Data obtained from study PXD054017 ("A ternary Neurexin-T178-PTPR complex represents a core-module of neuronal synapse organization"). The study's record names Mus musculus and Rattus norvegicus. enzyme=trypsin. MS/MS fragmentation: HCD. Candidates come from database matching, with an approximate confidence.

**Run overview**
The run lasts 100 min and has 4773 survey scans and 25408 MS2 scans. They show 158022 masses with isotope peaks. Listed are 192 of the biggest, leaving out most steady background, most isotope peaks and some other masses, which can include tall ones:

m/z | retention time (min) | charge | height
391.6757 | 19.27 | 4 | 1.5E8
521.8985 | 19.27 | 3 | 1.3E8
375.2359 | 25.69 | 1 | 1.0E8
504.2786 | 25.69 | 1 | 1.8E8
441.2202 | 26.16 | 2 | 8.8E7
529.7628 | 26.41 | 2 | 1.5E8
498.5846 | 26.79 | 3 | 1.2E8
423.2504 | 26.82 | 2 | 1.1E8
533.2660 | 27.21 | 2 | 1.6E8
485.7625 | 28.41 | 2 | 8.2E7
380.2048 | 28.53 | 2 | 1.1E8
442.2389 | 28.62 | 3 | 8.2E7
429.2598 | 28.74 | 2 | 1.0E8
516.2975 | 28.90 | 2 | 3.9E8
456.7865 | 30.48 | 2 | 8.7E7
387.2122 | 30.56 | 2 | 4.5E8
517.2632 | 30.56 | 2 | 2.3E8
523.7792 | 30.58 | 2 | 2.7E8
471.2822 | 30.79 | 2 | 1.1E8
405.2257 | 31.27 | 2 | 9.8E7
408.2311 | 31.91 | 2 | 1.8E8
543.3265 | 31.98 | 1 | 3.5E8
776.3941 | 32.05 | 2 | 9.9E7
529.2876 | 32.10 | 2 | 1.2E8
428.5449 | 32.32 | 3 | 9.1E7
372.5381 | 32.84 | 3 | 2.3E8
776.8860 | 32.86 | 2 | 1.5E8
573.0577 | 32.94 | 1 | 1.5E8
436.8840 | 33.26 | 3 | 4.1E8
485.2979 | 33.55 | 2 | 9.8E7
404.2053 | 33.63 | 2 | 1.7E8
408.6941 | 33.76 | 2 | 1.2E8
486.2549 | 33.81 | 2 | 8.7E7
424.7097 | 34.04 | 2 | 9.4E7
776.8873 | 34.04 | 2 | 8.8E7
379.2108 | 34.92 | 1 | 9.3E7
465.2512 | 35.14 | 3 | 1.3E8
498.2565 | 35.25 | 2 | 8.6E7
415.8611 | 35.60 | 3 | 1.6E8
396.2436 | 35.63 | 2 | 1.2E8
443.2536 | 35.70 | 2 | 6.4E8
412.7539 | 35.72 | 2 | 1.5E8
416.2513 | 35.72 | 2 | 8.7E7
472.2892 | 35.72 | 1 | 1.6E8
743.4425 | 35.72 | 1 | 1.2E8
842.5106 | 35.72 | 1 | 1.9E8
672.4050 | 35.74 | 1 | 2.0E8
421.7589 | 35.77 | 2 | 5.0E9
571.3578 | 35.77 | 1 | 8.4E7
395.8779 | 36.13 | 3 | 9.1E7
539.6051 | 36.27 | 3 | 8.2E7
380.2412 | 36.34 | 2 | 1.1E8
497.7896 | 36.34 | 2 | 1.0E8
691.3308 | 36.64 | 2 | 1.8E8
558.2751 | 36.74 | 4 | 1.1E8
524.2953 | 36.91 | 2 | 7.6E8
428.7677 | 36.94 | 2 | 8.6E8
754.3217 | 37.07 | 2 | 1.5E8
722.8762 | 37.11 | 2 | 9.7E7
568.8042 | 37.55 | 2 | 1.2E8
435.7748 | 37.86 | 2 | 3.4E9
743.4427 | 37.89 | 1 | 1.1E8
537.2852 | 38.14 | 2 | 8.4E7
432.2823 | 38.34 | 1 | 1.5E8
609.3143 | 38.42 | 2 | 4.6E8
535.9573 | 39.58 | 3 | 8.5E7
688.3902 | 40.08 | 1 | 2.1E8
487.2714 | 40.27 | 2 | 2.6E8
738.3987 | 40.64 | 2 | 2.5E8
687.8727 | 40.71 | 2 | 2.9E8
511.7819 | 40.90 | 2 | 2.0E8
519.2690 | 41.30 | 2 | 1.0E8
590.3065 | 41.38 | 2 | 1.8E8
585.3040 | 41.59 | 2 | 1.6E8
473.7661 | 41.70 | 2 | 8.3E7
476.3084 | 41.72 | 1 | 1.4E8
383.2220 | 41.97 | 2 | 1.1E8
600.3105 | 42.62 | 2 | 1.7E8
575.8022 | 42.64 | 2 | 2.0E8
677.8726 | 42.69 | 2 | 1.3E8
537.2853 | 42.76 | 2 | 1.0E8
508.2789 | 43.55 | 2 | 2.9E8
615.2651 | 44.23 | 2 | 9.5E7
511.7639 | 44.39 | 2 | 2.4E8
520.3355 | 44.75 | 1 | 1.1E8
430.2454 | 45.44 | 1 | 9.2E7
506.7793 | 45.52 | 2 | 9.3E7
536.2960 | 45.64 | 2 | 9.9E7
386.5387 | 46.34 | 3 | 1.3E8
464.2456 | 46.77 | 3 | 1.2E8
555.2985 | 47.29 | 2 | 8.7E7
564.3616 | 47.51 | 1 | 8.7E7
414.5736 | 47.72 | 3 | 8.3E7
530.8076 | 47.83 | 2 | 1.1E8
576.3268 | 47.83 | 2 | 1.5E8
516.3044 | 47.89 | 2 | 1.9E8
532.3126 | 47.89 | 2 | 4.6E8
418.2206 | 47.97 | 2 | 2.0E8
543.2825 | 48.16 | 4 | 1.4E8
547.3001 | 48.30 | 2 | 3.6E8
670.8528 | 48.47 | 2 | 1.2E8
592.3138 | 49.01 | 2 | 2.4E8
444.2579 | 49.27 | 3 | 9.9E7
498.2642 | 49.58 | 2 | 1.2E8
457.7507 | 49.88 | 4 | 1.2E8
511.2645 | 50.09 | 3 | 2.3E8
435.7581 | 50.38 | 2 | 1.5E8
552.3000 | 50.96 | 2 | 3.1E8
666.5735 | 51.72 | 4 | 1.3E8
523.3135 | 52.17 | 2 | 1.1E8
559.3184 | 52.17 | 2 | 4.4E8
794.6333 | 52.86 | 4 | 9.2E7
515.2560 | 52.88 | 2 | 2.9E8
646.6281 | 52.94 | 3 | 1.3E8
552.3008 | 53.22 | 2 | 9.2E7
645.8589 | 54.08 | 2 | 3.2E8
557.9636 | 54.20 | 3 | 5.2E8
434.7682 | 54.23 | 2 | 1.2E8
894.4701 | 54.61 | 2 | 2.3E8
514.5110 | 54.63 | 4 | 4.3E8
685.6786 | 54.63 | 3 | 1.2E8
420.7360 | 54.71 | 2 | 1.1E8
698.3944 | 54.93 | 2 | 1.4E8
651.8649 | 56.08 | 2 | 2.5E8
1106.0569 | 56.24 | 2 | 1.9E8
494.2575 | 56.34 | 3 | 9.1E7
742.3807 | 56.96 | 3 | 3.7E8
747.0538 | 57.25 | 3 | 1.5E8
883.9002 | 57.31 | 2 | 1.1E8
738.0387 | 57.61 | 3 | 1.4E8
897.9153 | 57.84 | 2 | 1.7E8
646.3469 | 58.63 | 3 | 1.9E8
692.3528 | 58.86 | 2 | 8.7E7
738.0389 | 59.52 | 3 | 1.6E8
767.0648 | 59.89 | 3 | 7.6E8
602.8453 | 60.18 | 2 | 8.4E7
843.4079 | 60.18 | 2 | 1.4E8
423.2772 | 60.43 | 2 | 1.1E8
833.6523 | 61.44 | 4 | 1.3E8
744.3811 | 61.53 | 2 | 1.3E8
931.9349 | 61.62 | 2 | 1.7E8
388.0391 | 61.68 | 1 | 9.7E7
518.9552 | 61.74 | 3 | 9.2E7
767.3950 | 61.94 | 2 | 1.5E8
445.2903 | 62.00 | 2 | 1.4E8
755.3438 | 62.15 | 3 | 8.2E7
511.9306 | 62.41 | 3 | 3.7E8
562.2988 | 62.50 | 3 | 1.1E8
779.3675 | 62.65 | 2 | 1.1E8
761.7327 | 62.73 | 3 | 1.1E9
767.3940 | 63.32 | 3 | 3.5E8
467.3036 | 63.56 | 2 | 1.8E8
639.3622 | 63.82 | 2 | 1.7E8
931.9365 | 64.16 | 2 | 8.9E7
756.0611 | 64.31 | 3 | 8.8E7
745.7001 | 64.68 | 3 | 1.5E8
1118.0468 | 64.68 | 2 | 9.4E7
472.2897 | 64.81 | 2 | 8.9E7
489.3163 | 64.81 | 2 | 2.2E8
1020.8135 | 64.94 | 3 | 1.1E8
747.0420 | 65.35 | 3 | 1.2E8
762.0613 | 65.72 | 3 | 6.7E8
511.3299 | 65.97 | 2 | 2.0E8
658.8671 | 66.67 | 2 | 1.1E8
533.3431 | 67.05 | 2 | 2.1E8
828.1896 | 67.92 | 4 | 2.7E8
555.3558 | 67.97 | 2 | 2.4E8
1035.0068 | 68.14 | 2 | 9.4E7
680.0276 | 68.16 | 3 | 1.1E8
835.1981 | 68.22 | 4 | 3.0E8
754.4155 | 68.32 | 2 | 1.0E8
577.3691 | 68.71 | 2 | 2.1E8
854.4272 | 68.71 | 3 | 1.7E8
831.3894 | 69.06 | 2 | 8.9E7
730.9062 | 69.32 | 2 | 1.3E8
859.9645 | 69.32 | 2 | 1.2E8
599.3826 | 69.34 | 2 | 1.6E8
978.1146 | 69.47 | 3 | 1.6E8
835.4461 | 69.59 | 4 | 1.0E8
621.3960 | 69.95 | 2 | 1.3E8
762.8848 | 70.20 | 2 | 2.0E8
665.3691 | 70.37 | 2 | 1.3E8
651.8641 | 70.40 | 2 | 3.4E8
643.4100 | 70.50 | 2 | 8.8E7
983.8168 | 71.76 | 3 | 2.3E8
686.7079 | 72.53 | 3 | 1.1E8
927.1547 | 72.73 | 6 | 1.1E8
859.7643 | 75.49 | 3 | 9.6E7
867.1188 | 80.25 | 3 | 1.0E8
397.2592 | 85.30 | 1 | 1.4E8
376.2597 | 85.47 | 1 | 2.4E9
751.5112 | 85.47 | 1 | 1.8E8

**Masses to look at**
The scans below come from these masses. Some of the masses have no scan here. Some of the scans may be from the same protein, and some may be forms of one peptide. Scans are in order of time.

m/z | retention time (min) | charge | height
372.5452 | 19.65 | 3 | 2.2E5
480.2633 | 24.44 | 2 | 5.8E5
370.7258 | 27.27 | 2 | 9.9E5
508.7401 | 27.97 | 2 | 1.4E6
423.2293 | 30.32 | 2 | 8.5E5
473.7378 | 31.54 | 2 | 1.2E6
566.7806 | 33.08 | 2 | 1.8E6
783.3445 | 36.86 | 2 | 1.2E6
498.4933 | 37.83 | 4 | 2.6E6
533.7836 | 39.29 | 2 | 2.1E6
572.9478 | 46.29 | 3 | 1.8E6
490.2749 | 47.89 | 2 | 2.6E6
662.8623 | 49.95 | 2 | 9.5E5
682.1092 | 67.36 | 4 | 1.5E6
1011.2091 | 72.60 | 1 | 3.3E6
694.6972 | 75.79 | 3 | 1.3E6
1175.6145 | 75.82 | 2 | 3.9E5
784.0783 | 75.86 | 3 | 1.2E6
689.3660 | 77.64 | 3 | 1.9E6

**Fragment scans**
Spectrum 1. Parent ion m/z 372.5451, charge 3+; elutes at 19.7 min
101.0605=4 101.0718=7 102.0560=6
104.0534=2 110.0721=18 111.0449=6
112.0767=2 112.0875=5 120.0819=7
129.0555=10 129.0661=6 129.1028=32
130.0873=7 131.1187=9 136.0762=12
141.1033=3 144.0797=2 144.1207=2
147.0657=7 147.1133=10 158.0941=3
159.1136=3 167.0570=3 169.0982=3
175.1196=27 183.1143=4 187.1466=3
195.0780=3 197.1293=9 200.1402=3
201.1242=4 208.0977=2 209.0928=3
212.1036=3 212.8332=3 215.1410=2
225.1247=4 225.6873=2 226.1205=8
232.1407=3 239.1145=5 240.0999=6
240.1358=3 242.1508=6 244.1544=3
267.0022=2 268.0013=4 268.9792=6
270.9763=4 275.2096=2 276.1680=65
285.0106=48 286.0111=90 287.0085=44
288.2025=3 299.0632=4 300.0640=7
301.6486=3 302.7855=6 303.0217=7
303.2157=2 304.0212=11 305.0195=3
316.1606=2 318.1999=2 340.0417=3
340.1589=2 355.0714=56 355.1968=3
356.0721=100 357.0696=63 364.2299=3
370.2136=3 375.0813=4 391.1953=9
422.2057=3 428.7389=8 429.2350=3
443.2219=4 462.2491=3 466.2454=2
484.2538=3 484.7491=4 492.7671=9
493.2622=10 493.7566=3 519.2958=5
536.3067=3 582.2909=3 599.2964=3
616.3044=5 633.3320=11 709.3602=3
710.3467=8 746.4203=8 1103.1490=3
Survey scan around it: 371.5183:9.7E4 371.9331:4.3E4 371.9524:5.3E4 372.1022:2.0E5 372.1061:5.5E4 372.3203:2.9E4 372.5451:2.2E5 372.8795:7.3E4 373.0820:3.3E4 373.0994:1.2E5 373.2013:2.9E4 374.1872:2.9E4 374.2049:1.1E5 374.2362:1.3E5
Rank 1: LQQLNKDTR
Chance of being right: 99%
Next best: n/a
Protein: SH3 and multiple ankyrin repeat domains protein 3 (Shank3, Q4ACU6, Mus musculus)
Ion assignments:
175.1196: y1 +R
276.1680: y2 +T
391.1953: y3 +D
519.2958: y4 +K
633.3320: y5 +N
746.4203: y6 +L
242.1508: b2 +LQ
370.2136: b3 +Q
158.0941: y1-NH3
616.3044: y5-NH3
428.7389: y7-H2O 2+
492.7671: y8-H2O 2+
493.2622: y8-NH3 2+
225.1247: b2-NH3
462.2491: b8-H2O 2+
101.0718: immonium Q
112.0875: immonium R-NH3

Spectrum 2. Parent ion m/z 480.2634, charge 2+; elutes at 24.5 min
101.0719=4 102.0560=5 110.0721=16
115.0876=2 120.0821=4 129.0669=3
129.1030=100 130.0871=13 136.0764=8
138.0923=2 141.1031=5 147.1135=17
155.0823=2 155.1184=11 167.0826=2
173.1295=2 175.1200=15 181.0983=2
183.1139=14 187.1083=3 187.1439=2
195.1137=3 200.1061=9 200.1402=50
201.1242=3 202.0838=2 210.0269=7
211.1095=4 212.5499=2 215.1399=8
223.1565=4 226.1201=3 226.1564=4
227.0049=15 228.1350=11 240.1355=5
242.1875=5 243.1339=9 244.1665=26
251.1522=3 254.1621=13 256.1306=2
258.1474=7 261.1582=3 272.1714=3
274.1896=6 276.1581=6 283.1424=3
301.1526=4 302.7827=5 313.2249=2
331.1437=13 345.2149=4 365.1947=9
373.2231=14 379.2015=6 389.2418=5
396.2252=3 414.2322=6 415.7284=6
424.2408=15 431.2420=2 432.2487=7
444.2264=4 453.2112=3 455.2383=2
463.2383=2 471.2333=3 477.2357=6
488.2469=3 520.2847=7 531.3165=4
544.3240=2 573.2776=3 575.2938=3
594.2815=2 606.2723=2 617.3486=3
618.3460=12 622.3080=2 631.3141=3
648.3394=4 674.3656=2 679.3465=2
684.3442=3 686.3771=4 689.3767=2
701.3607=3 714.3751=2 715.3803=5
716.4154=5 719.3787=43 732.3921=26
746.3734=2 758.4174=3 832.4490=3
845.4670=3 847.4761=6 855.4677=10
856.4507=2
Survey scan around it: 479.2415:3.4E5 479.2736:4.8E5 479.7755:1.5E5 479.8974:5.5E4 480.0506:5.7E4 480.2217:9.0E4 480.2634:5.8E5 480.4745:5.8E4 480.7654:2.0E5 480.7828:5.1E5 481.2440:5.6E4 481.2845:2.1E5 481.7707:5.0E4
Rank 1: NLNSVSTPK
Chance of being right: 99%
Next best: n/a
Protein: Hepatocyte growth factor receptor (Met, P97523, Rattus norvegicus)
Ion assignments:
147.1135: y1 +K
244.1665: y2 +P
345.2149: y3 +T
432.2487: y4 +S
531.3165: y5 +V
618.3460: y6 +S
732.3921: y7 +N
228.1350: b2 +NL
129.1030: y1-H2O
130.0871: y1-NH3
226.1564: y2-H2O
414.2322: y4-H2O
714.3751: y7-H2O
211.1095: b2-NH3
200.1402: a2
283.1424: internal-NSV-H2O
301.1526: internal-NSV
Probable second peptide in the scan: LKAQMIEK (2+, m/z 480.78): b2 242.1875, y2 276.1581, b3 313.2249, y3 389.2418, y4 520.2847, y5 648.3394, y6 719.3787, y7 847.4761

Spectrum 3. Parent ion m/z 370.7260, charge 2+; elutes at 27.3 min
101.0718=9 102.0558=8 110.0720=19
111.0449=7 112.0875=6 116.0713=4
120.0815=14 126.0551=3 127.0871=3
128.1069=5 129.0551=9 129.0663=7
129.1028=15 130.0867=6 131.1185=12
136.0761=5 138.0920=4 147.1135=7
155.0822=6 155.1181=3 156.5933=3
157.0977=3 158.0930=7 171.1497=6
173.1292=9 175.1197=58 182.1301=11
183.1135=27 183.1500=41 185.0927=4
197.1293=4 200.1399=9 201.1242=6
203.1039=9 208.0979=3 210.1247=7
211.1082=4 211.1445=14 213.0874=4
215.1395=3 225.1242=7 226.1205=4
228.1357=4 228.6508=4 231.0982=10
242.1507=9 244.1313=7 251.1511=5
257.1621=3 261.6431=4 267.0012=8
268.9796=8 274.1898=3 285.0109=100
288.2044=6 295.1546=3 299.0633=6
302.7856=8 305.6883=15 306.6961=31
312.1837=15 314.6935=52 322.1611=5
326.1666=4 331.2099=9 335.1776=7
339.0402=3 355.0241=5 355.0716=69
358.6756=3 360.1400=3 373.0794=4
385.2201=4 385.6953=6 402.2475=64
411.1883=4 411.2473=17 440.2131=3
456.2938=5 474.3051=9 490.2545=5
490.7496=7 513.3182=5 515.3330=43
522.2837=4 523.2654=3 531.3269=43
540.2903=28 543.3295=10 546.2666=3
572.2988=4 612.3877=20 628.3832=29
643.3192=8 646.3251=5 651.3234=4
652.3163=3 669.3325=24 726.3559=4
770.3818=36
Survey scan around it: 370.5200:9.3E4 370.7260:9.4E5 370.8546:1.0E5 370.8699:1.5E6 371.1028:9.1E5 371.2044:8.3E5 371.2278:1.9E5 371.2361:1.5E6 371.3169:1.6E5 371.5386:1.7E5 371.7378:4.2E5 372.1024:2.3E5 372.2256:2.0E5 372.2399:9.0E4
Rank 1: no confident match

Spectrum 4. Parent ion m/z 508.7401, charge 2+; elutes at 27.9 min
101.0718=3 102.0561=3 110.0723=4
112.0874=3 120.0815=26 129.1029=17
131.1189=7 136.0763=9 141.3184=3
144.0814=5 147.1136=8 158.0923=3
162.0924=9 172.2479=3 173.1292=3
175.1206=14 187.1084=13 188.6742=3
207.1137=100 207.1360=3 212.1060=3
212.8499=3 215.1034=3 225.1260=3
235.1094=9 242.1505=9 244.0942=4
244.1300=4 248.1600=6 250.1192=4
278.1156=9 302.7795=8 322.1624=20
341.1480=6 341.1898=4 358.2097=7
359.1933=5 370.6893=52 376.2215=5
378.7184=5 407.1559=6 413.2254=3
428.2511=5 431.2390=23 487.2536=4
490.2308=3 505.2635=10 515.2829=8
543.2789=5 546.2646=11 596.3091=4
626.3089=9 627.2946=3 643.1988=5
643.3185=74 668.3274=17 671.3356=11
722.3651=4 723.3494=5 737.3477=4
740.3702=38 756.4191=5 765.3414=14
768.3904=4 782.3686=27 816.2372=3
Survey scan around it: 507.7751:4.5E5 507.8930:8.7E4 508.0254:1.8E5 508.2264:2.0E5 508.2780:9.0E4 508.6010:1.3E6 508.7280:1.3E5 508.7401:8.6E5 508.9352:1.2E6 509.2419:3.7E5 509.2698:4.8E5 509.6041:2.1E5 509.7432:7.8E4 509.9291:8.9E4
Rank 1: SFNYEQTK
Chance of being right: 99%
Next best: n/a
Protein: Protocadherin 17 (Pcdh17, Q5HZI5, Mus musculus)
Ion assignments:
147.1136: y1 +K
248.1600: y2 +T
376.2215: y3 +Q
505.2635: y4 +E
668.3274: y5 +Y
782.3686: y6 +N
235.1094: b2 +SF
129.1029: y1-H2O
358.2097: y3-H2O
359.1933: y3-NH3
487.2536: y4-H2O
244.1300: y4-H2O 2+
765.3414: y6-NH3
207.1137: a2
407.1559: internal-NYE
101.0718: immonium Q
102.0561: immonium E
120.0815: immonium F
136.0763: immonium Y

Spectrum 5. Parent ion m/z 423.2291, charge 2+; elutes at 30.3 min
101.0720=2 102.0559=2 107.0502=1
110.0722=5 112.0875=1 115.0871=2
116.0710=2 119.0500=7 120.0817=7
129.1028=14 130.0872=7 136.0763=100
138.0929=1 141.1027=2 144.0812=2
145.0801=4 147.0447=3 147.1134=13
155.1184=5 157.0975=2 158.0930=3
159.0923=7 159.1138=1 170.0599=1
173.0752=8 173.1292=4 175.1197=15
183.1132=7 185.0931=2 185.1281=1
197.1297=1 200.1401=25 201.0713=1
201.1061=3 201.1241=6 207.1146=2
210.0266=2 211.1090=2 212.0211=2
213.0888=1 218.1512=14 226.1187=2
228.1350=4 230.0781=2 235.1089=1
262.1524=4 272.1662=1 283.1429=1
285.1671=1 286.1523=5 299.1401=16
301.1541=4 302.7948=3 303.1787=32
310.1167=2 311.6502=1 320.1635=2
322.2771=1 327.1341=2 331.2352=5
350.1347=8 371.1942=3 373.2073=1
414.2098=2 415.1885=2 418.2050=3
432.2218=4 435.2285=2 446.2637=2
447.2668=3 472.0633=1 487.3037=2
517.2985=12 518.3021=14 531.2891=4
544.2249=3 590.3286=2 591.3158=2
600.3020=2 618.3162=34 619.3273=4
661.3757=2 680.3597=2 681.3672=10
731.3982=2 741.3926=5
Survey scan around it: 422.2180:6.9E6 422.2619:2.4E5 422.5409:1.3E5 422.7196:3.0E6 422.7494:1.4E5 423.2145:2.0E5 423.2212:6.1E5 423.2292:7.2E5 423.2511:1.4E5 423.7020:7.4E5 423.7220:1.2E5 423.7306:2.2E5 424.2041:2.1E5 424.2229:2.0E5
Rank 1: NLSLDQR
Chance of being right: 99%
Next best: n/a
Protein: Splicing regulator ARVCF (Arvcf, P98203, Mus musculus)
Ion assignments:
175.1197: y1 +R
303.1787: y2 +Q
418.2050: y3 +D
531.2891: y4 +L
618.3162: y5 +S
731.3982: y6 +L
228.1350: b2 +NL
158.0930: y1-NH3
285.1671: y2-H2O
286.1523: y2-NH3
600.3020: y5-H2O
301.1541: y5-NH3 2+
211.1090: b2-NH3
200.1401: a2
101.0720: immonium Q
112.0875: immonium R-NH3
Probable second peptide in the scan: YYADIAK (2+, m/z 422.22): y1 147.1134, y2 218.1512, b2 327.1341, y3 331.2352, y4 446.2637, y5 517.2985, y6 680.3597

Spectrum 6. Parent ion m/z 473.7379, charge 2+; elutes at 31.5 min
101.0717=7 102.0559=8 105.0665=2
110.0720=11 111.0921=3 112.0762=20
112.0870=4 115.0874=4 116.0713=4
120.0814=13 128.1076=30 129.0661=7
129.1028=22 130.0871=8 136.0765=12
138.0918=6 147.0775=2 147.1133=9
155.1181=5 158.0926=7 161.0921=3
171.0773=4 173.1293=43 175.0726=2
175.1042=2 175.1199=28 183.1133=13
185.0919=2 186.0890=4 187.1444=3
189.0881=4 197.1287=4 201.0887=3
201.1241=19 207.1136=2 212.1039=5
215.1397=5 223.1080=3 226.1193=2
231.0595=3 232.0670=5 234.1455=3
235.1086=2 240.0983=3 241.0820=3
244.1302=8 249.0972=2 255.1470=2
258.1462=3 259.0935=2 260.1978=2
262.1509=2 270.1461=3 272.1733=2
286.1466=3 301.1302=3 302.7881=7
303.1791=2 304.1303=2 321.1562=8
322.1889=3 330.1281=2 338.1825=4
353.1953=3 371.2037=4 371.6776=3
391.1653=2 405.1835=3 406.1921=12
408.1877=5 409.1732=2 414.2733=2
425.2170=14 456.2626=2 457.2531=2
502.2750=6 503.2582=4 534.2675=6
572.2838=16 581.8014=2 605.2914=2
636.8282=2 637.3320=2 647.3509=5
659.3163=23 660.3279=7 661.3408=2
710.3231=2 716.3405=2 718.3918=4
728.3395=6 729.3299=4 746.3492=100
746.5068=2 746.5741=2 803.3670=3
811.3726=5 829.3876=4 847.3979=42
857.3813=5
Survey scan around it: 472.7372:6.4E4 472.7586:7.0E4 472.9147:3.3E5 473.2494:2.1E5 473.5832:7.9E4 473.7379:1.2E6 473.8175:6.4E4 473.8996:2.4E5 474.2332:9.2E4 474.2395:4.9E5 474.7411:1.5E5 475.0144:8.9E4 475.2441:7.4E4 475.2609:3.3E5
Rank 1: VTSSFSYR
Chance of being right: 99%
Next best: n/a
Protein: Hepatocyte growth factor receptor (Met, P97523, Rattus norvegicus)
Ion assignments:
175.1199: y1 +R
338.1825: y2 +Y
425.2170: y3 +S
572.2838: y4 +F
659.3163: y5 +S
746.3492: y6 +S
847.3979: y7 +T
201.1241: b2 +VT
158.0926: y1-NH3
321.1562: y2-NH3
408.1877: y3-NH3
728.3395: y6-H2O
729.3299: y6-NH3
829.3876: y7-H2O
183.1133: b2-H2O
270.1461: b3-H2O
173.1293: a2
147.0775: internal-SS-CO
161.0921: internal-TS-CO
171.0773: internal-TS-H2O
175.0726: internal-SS
189.0881: internal-TS
207.1136: internal-SF-CO
235.1086: internal-SF
409.1732: internal-SSFS
112.0870: immonium R-NH3
120.0814: immonium F
136.0765: immonium Y

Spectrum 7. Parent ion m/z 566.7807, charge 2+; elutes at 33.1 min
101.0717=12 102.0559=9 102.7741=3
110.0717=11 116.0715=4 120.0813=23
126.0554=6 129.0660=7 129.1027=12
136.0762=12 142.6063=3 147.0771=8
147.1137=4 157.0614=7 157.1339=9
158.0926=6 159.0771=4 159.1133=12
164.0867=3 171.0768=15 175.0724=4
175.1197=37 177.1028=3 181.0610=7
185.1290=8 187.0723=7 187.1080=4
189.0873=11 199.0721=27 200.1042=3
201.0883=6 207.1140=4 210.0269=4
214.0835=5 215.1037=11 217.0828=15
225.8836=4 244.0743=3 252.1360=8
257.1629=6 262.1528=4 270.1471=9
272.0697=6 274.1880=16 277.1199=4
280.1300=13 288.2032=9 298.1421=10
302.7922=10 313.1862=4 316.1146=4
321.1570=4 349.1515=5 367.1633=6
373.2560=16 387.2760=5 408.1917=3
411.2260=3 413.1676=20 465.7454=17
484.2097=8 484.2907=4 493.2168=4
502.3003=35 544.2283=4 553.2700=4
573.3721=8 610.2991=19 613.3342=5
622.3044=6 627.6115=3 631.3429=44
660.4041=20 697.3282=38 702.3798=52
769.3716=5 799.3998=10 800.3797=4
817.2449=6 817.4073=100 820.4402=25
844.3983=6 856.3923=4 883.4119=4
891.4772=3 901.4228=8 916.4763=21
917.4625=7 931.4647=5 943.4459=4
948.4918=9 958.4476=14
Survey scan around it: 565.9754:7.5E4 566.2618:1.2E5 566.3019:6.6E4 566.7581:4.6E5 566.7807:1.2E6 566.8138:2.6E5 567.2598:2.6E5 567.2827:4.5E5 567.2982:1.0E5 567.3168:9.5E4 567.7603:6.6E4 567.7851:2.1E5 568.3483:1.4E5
Rank 1: ESVDAEEVVR
Chance of being right: 99%
Next best: n/a
Protein: Protocadherin 17 (Pcdh17, Q5HZI5, Mus musculus)
Ion assignments:
175.1197: y1 +R
274.1880: y2 +V
373.2560: y3 +V
502.3003: y4 +E
631.3429: y5 +E
702.3798: y6 +A
817.4073: y7 +D
916.4763: y8 +V
217.0828: b2 +ES
958.4476: b9
158.0926: y1-NH3
257.1629: y2-NH3
484.2907: y4-H2O
613.3342: y5-H2O
799.3998: y7-H2O
800.3797: y7-NH3
199.0721: b2-H2O
298.1421: b3-H2O
413.1676: b4-H2O
484.2097: b5-H2O
102.0559: a1
189.0873: a2
159.0771: internal-DA-CO
159.1133: internal-SV-CO
187.0723: internal-DA
187.1080: internal-SV
201.0883: internal-AE
215.1037: internal-VD
316.1146: internal-DAE

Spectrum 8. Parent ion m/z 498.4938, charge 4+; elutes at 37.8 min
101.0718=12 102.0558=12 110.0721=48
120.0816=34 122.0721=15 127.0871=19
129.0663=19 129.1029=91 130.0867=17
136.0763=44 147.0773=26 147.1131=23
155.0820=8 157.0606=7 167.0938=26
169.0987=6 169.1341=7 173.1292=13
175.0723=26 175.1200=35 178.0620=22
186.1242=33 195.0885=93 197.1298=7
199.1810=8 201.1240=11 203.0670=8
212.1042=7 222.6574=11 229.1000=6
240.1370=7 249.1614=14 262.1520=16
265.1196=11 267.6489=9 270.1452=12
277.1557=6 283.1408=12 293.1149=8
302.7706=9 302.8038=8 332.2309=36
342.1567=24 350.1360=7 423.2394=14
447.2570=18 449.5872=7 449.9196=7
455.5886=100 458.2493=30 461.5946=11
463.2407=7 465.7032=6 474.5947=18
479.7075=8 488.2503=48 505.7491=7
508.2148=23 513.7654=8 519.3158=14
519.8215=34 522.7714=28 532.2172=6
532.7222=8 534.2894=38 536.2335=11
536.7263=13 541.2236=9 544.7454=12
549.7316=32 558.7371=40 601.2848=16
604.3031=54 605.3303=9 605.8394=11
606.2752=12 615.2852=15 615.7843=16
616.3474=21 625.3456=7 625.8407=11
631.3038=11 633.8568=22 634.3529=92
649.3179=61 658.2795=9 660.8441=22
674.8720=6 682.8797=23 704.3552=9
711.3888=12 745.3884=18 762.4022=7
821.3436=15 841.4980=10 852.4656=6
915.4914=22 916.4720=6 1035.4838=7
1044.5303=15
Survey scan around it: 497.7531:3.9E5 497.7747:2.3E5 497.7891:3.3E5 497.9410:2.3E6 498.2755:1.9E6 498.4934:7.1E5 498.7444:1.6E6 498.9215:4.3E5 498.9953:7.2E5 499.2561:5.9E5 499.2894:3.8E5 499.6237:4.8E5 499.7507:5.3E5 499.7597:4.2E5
Rank 1: GHFGC(cam)VYHGTLLDSDGKK
Chance of being right: 99%
Next best: n/a
Protein: Hepatocyte growth factor receptor (Met, P97523, Rattus norvegicus)
Ion assignments:
147.1131: y1 +K
332.2309: y3 +GK
447.2570: y4 +D
534.2894: y5 +S
267.6489: y5 2+
649.3179: y6 +D
762.4022: y7 +L
195.0885: b2 +GH
342.1567: b3 +F
658.2795: b6 +GC(cam)V
821.3436: b7 +Y
479.7075: b8 2+ +H
508.2148: b9 2+ +G
558.7371: b10 2+ +T
615.2852: b11 2+ +L
129.1029: y1-H2O
130.0867: y1-NH3
631.3038: y6-H2O
549.7316: b10-H2O 2+
606.2752: b11-H2O 2+
167.0938: a2
110.0721: immonium H
120.0816: immonium F
136.0763: immonium Y
615.7843: b11 2+ iso1

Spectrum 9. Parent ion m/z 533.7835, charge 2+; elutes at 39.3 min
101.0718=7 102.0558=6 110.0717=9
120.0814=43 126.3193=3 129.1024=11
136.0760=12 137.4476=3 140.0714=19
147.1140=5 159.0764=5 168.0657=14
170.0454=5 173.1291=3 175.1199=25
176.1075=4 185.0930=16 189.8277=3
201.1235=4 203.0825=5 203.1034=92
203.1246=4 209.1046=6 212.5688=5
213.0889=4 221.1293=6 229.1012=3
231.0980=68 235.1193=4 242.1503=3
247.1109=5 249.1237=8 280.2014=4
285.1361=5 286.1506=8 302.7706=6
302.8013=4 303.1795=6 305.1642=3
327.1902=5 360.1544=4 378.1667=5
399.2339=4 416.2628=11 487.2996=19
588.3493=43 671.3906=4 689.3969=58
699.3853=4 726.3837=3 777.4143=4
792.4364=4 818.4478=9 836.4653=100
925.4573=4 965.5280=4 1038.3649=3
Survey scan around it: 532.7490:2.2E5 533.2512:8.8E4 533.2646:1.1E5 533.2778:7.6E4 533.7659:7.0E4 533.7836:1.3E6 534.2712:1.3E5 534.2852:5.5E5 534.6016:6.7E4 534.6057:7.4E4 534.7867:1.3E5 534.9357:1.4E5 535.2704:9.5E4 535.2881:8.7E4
Rank 1: TEFTTALQR
Chance of being right: 99%
Next best: n/a
Protein: Hepatocyte growth factor receptor (Met, P97523, Rattus norvegicus)
Ion assignments:
175.1199: y1 +R
303.1795: y2 +Q
416.2628: y3 +L
487.2996: y4 +A
588.3493: y5 +T
689.3969: y6 +T
836.4653: y7 +F
231.0980: b2 +TE
378.1667: b3 +F
286.1506: y2-NH3
399.2339: y3-NH3
671.3906: y6-H2O
818.4478: y7-H2O
213.0889: b2-H2O
360.1544: b3-H2O
203.1034: a2
221.1293: internal-FT-CO
242.1503: internal-LQ
249.1237: internal-FT
101.0718: immonium Q
102.0558: immonium E
120.0814: immonium F

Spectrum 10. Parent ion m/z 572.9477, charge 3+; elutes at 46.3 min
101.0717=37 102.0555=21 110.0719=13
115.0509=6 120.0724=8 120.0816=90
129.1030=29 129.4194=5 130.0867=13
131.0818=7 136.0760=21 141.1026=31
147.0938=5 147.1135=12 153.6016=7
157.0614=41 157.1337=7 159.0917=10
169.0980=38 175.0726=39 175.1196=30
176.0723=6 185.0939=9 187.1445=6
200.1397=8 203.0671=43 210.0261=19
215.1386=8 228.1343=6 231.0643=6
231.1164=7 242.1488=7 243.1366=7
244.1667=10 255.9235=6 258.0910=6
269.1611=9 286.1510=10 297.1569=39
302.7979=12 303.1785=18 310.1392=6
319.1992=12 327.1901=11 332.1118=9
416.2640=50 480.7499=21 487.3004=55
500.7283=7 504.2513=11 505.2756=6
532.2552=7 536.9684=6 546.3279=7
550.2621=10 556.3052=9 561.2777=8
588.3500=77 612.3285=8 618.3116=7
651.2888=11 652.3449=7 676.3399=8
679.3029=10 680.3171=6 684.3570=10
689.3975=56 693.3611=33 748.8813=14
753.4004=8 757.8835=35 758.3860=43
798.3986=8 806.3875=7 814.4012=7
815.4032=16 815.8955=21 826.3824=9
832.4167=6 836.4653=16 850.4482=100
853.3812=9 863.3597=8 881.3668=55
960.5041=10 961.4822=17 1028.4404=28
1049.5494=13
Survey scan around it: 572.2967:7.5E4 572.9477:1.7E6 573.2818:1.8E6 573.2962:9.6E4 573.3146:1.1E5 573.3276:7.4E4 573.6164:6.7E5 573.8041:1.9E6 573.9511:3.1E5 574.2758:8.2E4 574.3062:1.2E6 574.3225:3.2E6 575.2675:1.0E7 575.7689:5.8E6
Compared with scan 9, this peptide measures about 650.27 Da heavier. The peaks in common include that scan's y1, y2, y3, y4, y5, y6 and y7. Shifted by that mass: that scan's b2 to 881.3668 (b7 here), b3 to 1028.4404 (b8 here).
Rank 1: SDEYRTEFTTALQR
Chance of being right: 99%
Next best: n/a
Protein: Hepatocyte growth factor receptor (Met, P97523, Rattus norvegicus)
Ion assignments:
175.1196: y1 +R
303.1785: y2 +Q
416.2640: y3 +L
487.3004: y4 +A
588.3500: y5 +T
689.3975: y6 +T
836.4653: y7 +F
693.3611: y11 2+
757.8835: y12 2+ +E
815.4032: y13 2+ +D
203.0671: b2 +SD
332.1118: b3 +E
881.3668: b7
1028.4404: b8 +F
651.2888: b11 2+ +TTA
286.1510: y2-NH3
684.3570: y11-H2O 2+
748.8813: y12-H2O 2+
806.3875: y13-H2O 2+
863.3597: b7-H2O
175.0726: a2
242.1488: internal-LQ
550.2621: internal-EYRT
101.0717: immonium Q
102.0555: immonium E
120.0816: immonium F
136.0760: immonium Y
758.3860: y12 2+ iso1

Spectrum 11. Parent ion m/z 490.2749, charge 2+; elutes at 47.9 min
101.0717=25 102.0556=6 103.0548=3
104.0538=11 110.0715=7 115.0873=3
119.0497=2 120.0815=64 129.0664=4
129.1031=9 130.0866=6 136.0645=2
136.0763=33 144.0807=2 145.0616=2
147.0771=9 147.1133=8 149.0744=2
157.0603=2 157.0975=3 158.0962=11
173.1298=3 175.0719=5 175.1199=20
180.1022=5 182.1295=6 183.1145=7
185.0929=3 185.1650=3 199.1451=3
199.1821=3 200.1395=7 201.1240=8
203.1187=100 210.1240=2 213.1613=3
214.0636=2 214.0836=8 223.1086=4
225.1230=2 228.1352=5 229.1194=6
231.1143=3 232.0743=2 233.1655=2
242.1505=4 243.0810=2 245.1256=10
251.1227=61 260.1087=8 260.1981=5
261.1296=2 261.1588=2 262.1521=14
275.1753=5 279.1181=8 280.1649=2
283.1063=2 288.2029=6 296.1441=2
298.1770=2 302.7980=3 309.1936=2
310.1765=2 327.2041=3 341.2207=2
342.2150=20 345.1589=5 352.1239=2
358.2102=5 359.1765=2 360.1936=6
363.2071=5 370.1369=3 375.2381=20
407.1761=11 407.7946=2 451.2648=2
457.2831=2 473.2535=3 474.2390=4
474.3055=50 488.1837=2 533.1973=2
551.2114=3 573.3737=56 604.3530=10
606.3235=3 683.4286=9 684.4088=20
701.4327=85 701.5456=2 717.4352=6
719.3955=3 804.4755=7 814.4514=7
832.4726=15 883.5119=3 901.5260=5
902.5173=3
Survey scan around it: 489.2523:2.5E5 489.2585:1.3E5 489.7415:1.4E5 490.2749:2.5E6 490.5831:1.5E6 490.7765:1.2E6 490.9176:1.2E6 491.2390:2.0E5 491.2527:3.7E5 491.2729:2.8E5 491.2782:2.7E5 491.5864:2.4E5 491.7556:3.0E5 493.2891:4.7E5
Rank 1: FMQVVLSR
Chance of being right: 99%
Next best: n/a
Protein: Hepatocyte growth factor receptor (Met, P97523, Rattus norvegicus)
Ion assignments:
175.1199: y1 +R
262.1521: y2 +S
375.2381: y3 +L
474.3055: y4 +V
573.3737: y5 +V
701.4327: y6 +Q
832.4726: y7 +M
279.1181: b2 +FM
407.1761: b3 +Q
245.1256: y2-NH3
358.2102: y3-NH3
457.2831: y4-NH3
683.4286: y6-H2O
684.4088: y6-NH3
342.2150: y6-H2O 2+
251.1227: a2
173.1298: internal-LS-CO
183.1145: internal-LS-H2O
185.1650: internal-VL-CO
199.1451: internal-VV
200.1395: internal-QV-CO
201.1240: internal-LS
213.1613: internal-VL
228.1352: internal-QV
260.1087: internal-MQ
327.2041: internal-QVV
359.1765: internal-MQV
101.0717: immonium Q
104.0538: immonium M
120.0815: immonium F

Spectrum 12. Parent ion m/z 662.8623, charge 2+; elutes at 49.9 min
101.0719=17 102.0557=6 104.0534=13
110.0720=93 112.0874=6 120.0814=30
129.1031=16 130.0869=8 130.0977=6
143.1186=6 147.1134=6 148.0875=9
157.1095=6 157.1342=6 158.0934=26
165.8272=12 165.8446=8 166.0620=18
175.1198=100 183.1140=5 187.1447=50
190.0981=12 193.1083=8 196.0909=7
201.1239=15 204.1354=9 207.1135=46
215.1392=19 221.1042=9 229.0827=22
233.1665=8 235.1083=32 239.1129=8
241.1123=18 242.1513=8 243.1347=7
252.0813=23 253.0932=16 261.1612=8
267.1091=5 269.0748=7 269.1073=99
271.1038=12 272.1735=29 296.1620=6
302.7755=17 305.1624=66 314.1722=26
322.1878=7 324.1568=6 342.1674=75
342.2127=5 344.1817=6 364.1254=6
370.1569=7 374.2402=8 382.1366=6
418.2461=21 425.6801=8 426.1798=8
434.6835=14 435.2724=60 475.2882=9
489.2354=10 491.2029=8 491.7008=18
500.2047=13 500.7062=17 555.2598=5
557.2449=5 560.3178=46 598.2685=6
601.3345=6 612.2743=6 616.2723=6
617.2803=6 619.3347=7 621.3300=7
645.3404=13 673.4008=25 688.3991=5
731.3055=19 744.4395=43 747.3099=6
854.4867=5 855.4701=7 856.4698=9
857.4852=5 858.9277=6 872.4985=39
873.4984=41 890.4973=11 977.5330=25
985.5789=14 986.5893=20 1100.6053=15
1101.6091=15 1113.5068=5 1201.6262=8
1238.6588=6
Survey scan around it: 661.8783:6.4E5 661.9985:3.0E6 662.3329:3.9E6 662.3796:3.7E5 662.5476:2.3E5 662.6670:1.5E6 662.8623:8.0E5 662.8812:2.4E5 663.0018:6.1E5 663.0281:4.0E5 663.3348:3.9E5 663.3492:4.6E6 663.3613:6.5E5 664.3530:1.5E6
Rank 1: SFISGGSTITGIGK
Chance of being right: 90%
Next best: n/a
Protein: Hepatocyte growth factor receptor (Met, P97523, Rattus norvegicus)
Ion assignments:
147.1134: y1 +K
204.1354: y2 +G
374.2402: y4 +GI
475.2882: y5 +T
890.4973: y10
977.5330: y11 +S
235.1083: b2 +SF
129.1031: y1-H2O
130.0869: y1-NH3
207.1135: a2
120.0814: immonium F
Probable second peptide in the scan: MHTTFEHDIQALGTQVR (3+, m/z 662.00): y1 175.1198, b2 269.1073, b3 370.1569, y5 560.3178, y6 673.4008, y7 744.4395, b6 747.3099, y8 872.4985, y9 985.5789, y10 1100.6053

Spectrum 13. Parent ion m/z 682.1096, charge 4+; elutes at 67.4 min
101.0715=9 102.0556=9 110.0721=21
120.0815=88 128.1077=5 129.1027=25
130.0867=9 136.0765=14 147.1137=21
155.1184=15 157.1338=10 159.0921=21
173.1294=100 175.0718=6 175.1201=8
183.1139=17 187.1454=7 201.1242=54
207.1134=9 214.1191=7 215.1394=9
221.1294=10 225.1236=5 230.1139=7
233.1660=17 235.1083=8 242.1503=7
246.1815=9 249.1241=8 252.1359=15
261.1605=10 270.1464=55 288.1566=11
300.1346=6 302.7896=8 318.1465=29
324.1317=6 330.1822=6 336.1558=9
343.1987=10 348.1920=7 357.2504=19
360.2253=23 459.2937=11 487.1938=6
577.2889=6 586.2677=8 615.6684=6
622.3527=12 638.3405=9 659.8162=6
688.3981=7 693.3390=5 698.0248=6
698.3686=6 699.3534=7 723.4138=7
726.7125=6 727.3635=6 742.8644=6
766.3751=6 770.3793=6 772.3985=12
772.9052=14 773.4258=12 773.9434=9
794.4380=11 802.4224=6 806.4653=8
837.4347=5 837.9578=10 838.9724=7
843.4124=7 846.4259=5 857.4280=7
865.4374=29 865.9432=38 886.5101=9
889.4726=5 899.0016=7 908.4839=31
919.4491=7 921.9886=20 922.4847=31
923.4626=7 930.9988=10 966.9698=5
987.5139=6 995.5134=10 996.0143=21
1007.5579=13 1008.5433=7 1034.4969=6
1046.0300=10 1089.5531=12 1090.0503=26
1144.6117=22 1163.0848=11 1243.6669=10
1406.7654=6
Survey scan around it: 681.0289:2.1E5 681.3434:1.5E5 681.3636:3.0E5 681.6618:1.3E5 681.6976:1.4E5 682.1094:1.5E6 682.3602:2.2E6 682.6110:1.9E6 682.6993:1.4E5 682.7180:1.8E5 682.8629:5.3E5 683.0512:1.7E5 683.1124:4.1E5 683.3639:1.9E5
Rank 1: ISSIFSTFIGEHYVHVNATYVNVK
Chance of being right: 99%
Next best: n/a
Protein: Hepatocyte growth factor receptor (Met, P97523, Rattus norvegicus)
Ion assignments:
147.1137: y1 +K
246.1815: y2 +V
360.2253: y3 +N
459.2937: y4 +V
622.3527: y5 +Y
723.4138: y6 +T
794.4380: y7 +A
908.4839: y8 +N
1007.5579: y9 +V
1144.6117: y10 +H
1243.6669: y11 +V
1406.7654: y12 +Y
772.3985: y13 2+ +H
865.4374: y15 2+ +GE
577.2889: y15 3+
921.9886: y16 2+ +I
995.5134: y17 2+ +F
1046.0300: y18 2+ +T
1089.5531: y19 2+ +S
726.7125: y19 3+
1163.0848: y20 2+ +F
201.1242: b2 +IS
288.1566: b3 +S
129.1027: y1-H2O
130.0867: y1-NH3
343.1987: y3-NH3
183.1139: b2-H2O
270.1464: b3-H2O
173.1294: a2
175.0718: internal-SS
207.1134: internal-FS-CO
214.1191: internal-VN
221.1294: internal-TF-CO
233.1660: internal-IF-CO
235.1083: internal-FS
249.1241: internal-TF
261.1605: internal-IF
318.1465: internal-FST-H2O
324.1317: internal-GEH
330.1822: internal-SIF-H2O
336.1558: internal-FST
348.1920: internal-SIF
487.1938: internal-GEHY
102.0556: immonium E
110.0721: immonium H
120.0815: immonium F
136.0765: immonium Y
772.9052: y13 2+ iso1
865.9432: y15 2+ iso1
922.4847: y16 2+ iso1
996.0143: y17 2+ iso1
1090.0503: y19 2+ iso1

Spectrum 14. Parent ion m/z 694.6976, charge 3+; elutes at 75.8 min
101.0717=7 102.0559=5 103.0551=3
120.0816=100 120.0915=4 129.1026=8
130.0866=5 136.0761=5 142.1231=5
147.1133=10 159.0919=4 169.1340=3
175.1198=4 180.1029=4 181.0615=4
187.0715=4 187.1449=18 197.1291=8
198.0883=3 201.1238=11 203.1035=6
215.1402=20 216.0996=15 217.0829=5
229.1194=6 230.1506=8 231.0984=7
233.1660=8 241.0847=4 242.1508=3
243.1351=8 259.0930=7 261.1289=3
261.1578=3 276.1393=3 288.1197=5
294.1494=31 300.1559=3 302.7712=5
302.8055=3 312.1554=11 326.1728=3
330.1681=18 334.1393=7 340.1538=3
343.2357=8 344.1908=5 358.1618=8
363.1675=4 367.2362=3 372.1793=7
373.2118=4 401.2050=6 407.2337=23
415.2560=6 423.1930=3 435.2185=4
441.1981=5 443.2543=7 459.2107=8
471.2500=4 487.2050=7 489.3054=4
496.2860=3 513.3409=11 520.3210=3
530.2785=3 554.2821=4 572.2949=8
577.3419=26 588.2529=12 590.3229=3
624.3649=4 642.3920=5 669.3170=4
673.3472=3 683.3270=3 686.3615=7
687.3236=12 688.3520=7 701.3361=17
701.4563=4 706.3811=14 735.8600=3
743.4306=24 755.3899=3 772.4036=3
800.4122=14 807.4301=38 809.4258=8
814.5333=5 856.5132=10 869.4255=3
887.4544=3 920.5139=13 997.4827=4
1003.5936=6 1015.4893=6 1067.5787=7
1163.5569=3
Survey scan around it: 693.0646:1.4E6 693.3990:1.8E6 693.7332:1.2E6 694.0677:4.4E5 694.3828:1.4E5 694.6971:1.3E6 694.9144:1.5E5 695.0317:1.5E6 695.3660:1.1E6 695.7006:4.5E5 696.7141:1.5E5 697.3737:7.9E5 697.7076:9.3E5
Rank 1: ITDIEEVSQFLTEGIIM(ox)K
Chance of being right: 99%
Next best: n/a
Protein: Hepatocyte growth factor receptor (Met, P97523, Rattus norvegicus)
Ion assignments:
147.1133: y1 +K
294.1494: y2 +M(ox)
407.2337: y3 +I
520.3210: y4 +I
577.3419: y5 +G
706.3811: y6 +E
807.4301: y7 +T
920.5139: y8 +L
1067.5787: y9 +F
215.1402: b2 +IT
330.1681: b3 +D
443.2543: b4 +I
572.2949: b5 +E
701.3361: b6 +E
800.4122: b7 +V
1015.4893: b9 +SQ
129.1026: y1-H2O
130.0866: y1-NH3
230.1506: y2-CH4SO
276.1393: y2-H2O
343.2357: y3-CH4SO
513.3409: y5-CH4SO
743.4306: y7-CH4SO
856.5132: y8-CH4SO
197.1291: b2-H2O
312.1554: b3-H2O
554.2821: b5-H2O
683.3270: b6-H2O
869.4255: b8-H2O
997.4827: b9-H2O
187.1449: a2
415.2560: a4
673.3472: a6
187.0715: internal-EG
198.0883: internal-SQ-H2O
201.1238: internal-DI-CO
203.1035: internal-TE-CO
216.0996: internal-SQ
217.0829: internal-TD
229.1194: internal-DI
231.0984: internal-TE
241.0847: internal-EE-H2O
243.1351: internal-IE
259.0930: internal-EE
261.1289: internal-IM(ox)
288.1197: internal-TEG
300.1559: internal-EGI
340.1538: internal-DIE-H2O
358.1618: internal-DIE
363.1675: internal-SQF
372.1793: internal-IEE
401.2050: internal-LTEG
459.2107: internal-TDIE
471.2500: internal-IEEV
487.2050: internal-DIEE
101.0717: immonium Q
102.0559: immonium E
120.0816: immonium F

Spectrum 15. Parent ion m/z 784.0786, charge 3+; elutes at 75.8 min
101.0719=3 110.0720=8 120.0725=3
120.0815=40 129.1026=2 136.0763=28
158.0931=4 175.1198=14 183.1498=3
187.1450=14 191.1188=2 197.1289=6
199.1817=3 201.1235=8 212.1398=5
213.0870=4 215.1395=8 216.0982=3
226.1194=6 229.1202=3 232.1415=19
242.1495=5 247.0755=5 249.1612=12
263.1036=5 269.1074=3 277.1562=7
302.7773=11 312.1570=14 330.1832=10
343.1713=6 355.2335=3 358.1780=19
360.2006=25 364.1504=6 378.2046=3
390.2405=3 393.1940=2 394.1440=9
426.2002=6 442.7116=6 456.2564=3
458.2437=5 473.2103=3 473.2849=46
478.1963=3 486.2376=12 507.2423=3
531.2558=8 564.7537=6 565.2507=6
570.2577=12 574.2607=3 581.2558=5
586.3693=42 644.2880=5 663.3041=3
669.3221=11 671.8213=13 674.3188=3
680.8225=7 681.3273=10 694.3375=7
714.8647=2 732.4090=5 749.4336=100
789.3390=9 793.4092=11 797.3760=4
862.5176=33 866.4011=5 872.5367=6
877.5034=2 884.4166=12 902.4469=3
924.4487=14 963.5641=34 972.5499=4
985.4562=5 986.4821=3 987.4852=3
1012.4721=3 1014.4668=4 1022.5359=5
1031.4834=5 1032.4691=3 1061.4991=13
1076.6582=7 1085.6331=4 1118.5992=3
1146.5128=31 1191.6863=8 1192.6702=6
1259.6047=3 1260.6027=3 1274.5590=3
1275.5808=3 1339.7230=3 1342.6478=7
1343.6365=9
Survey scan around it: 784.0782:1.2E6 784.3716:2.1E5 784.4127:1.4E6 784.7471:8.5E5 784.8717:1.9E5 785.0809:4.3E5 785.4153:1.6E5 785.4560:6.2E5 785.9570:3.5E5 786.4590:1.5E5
Rank 1: GAPPYPDVNTFDITIYLLQGR
Chance of being right: 99%
Next best: n/a
Protein: Hepatocyte growth factor receptor (Met, P97523, Rattus norvegicus)
Ion assignments:
175.1198: y1 +R
232.1415: y2 +G
360.2006: y3 +Q
473.2849: y4 +L
586.3693: y5 +L
749.4336: y6 +Y
862.5176: y7 +I
963.5641: y8 +T
1076.6582: y9 +I
1191.6863: y10 +D
226.1194: b3 +GAP
486.2376: b5 +PY
1012.4721: b10
158.0931: y1-NH3
343.1713: y3-NH3
456.2564: y4-NH3
732.4090: y6-NH3
101.0719: a2
458.2437: a5
187.1450: internal-IT-CO
197.1289: internal-IT-H2O
201.1235: internal-DI-CO
213.0870: internal-PD
215.1395: internal-IT
216.0982: internal-NT
229.1202: internal-DI
242.1495: internal-LQ
249.1612: internal-IY-CO
263.1036: internal-FD
277.1562: internal-IY
312.1570: internal-PDV
355.2335: internal-LLQ
358.1780: internal-PPY
364.1504: internal-TFD
378.2046: internal-TIY
390.2405: internal-IYL
426.2002: internal-PDVN
478.1963: internal-NTFD
570.2577: internal-PPYPD
669.3221: internal-PPYPDV
674.3188: internal-PDVNTF
120.0815: immonium F
136.0763: immonium Y

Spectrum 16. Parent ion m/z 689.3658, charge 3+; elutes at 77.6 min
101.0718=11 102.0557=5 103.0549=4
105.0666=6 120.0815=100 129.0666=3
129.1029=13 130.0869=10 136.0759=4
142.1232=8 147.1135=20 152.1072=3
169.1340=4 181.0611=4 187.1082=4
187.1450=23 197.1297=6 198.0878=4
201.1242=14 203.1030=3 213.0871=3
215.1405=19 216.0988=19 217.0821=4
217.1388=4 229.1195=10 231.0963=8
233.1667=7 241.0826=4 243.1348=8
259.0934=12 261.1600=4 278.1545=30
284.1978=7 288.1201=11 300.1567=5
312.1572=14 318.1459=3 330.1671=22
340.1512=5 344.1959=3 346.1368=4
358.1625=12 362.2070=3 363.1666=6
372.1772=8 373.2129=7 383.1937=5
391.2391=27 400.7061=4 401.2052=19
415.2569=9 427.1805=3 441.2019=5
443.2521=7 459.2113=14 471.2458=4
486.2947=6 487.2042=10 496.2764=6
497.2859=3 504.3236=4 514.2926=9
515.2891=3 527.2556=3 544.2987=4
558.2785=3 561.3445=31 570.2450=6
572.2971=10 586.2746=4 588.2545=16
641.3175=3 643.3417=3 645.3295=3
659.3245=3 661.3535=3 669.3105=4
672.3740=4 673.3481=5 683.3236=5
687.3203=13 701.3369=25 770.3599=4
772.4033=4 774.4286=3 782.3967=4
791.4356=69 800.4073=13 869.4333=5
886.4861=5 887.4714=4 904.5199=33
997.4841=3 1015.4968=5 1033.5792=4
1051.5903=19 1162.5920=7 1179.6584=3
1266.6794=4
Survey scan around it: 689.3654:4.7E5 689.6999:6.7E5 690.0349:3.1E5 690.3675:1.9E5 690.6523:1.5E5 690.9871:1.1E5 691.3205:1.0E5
Against scan 14, this peptide measures about 16.00 Da lighter. The peaks in common include scan 14's b2, b3, b4, b5, b6, b7, b9 and y1. Shifted by that mass: that scan's y2 to 278.1545, y3 to 391.2391, y4 to 504.3236, y5 to 561.3445, y7 to 791.4356.
Rank 1: ITDIEEVSQFLTEGIIMK
Chance of being right: 99%
Next best: n/a
Protein: Hepatocyte growth factor receptor (Met, P97523, Rattus norvegicus)
Ion assignments:
147.1135: y1 +K
278.1545: y2 +M
391.2391: y3 +I
504.3236: y4 +I
561.3445: y5 +G
791.4356: y7 +TE
904.5199: y8 +L
1051.5903: y9 +F
1179.6584: y10 +Q
1266.6794: y11 +S
215.1405: b2 +IT
330.1671: b3 +D
443.2521: b4 +I
572.2971: b5 +E
701.3369: b6 +E
800.4073: b7 +V
1015.4968: b9 +SQ
129.1029: y1-H2O
130.0869: y1-NH3
672.3740: y6-H2O
1033.5792: y9-H2O
197.1297: b2-H2O
312.1572: b3-H2O
683.3236: b6-H2O
782.3967: b7-H2O
869.4333: b8-H2O
997.4841: b9-H2O
187.1450: a2
415.2569: a4
544.2987: a5
673.3481: a6
187.1082: internal-VS
198.0878: internal-SQ-H2O
201.1242: internal-DI-CO
203.1030: internal-TE-CO
213.0871: internal-TE-H2O
216.0988: internal-SQ
217.0821: internal-TD
229.1195: internal-DI
231.0963: internal-TE
233.1667: internal-FL-CO
241.0826: internal-EE-H2O
243.1348: internal-IE
259.0934: internal-EE
261.1600: internal-FL
284.1978: internal-GII
288.1201: internal-TEG
300.1567: internal-EGI
340.1512: internal-DIE-H2O
344.1959: internal-FLT-H2O
358.1625: internal-DIE
362.2070: internal-FLT
363.1666: internal-SQF
372.1772: internal-IEE
401.2052: internal-LTEG
459.2113: internal-TDIE
471.2458: internal-IEEV
487.2042: internal-DIEE
101.0718: immonium Q
102.0557: immonium E
120.0815: immonium F

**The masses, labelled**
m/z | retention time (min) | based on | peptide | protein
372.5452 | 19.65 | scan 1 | LQQLNKDTR | Shank3
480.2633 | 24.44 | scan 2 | NLNSVSTPK | Met
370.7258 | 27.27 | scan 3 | unassigned | -
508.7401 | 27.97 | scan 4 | SFNYEQTK | Pcdh17
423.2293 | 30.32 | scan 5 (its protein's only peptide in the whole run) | NLSLDQR | Arvcf (rests on one peptide)
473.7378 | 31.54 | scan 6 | VTSSFSYR | Met
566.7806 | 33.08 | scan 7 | ESVDAEEVVR | Pcdh17
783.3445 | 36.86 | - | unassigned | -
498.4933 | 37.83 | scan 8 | GHFGC(cam)VYHGTLLDSDGKK | Met
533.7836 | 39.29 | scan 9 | TEFTTALQR | Met
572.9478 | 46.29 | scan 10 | SDEYRTEFTTALQR | Met
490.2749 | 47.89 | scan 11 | FMQVVLSR | Met
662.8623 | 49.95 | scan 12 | SFISGGSTITGIGK | Met
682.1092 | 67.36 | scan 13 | ISSIFSTFIGEHYVHVNATYVNVK | Met
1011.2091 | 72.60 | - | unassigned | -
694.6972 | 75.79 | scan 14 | ITDIEEVSQFLTEGIIM(ox)K | Met
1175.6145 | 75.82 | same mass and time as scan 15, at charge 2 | GAPPYPDVNTFDITIYLLQGR | Met
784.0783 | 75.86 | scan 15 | GAPPYPDVNTFDITIYLLQGR | Met
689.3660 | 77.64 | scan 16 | ITDIEEVSQFLTEGIIMK | Met

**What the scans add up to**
- Scans 2, 6, 8, 9, 10, 11, 12, 13, 14, 15 and 16: 10 peptides of Hepatocyte growth factor receptor (Met, P97523, Rattus norvegicus). These scans cover residues 414-427, 463-470, 733-740, 753-775, 1088-1105, 1116-1133, 1281-1301 and 1338-1361 of its 1382 residues.
- Scans 4 and 7: 2 peptides of Protocadherin 17 (Pcdh17, Q5HZI5, Mus musculus). These scans cover residues 537-544 and 1129-1138 of its 1157 residues.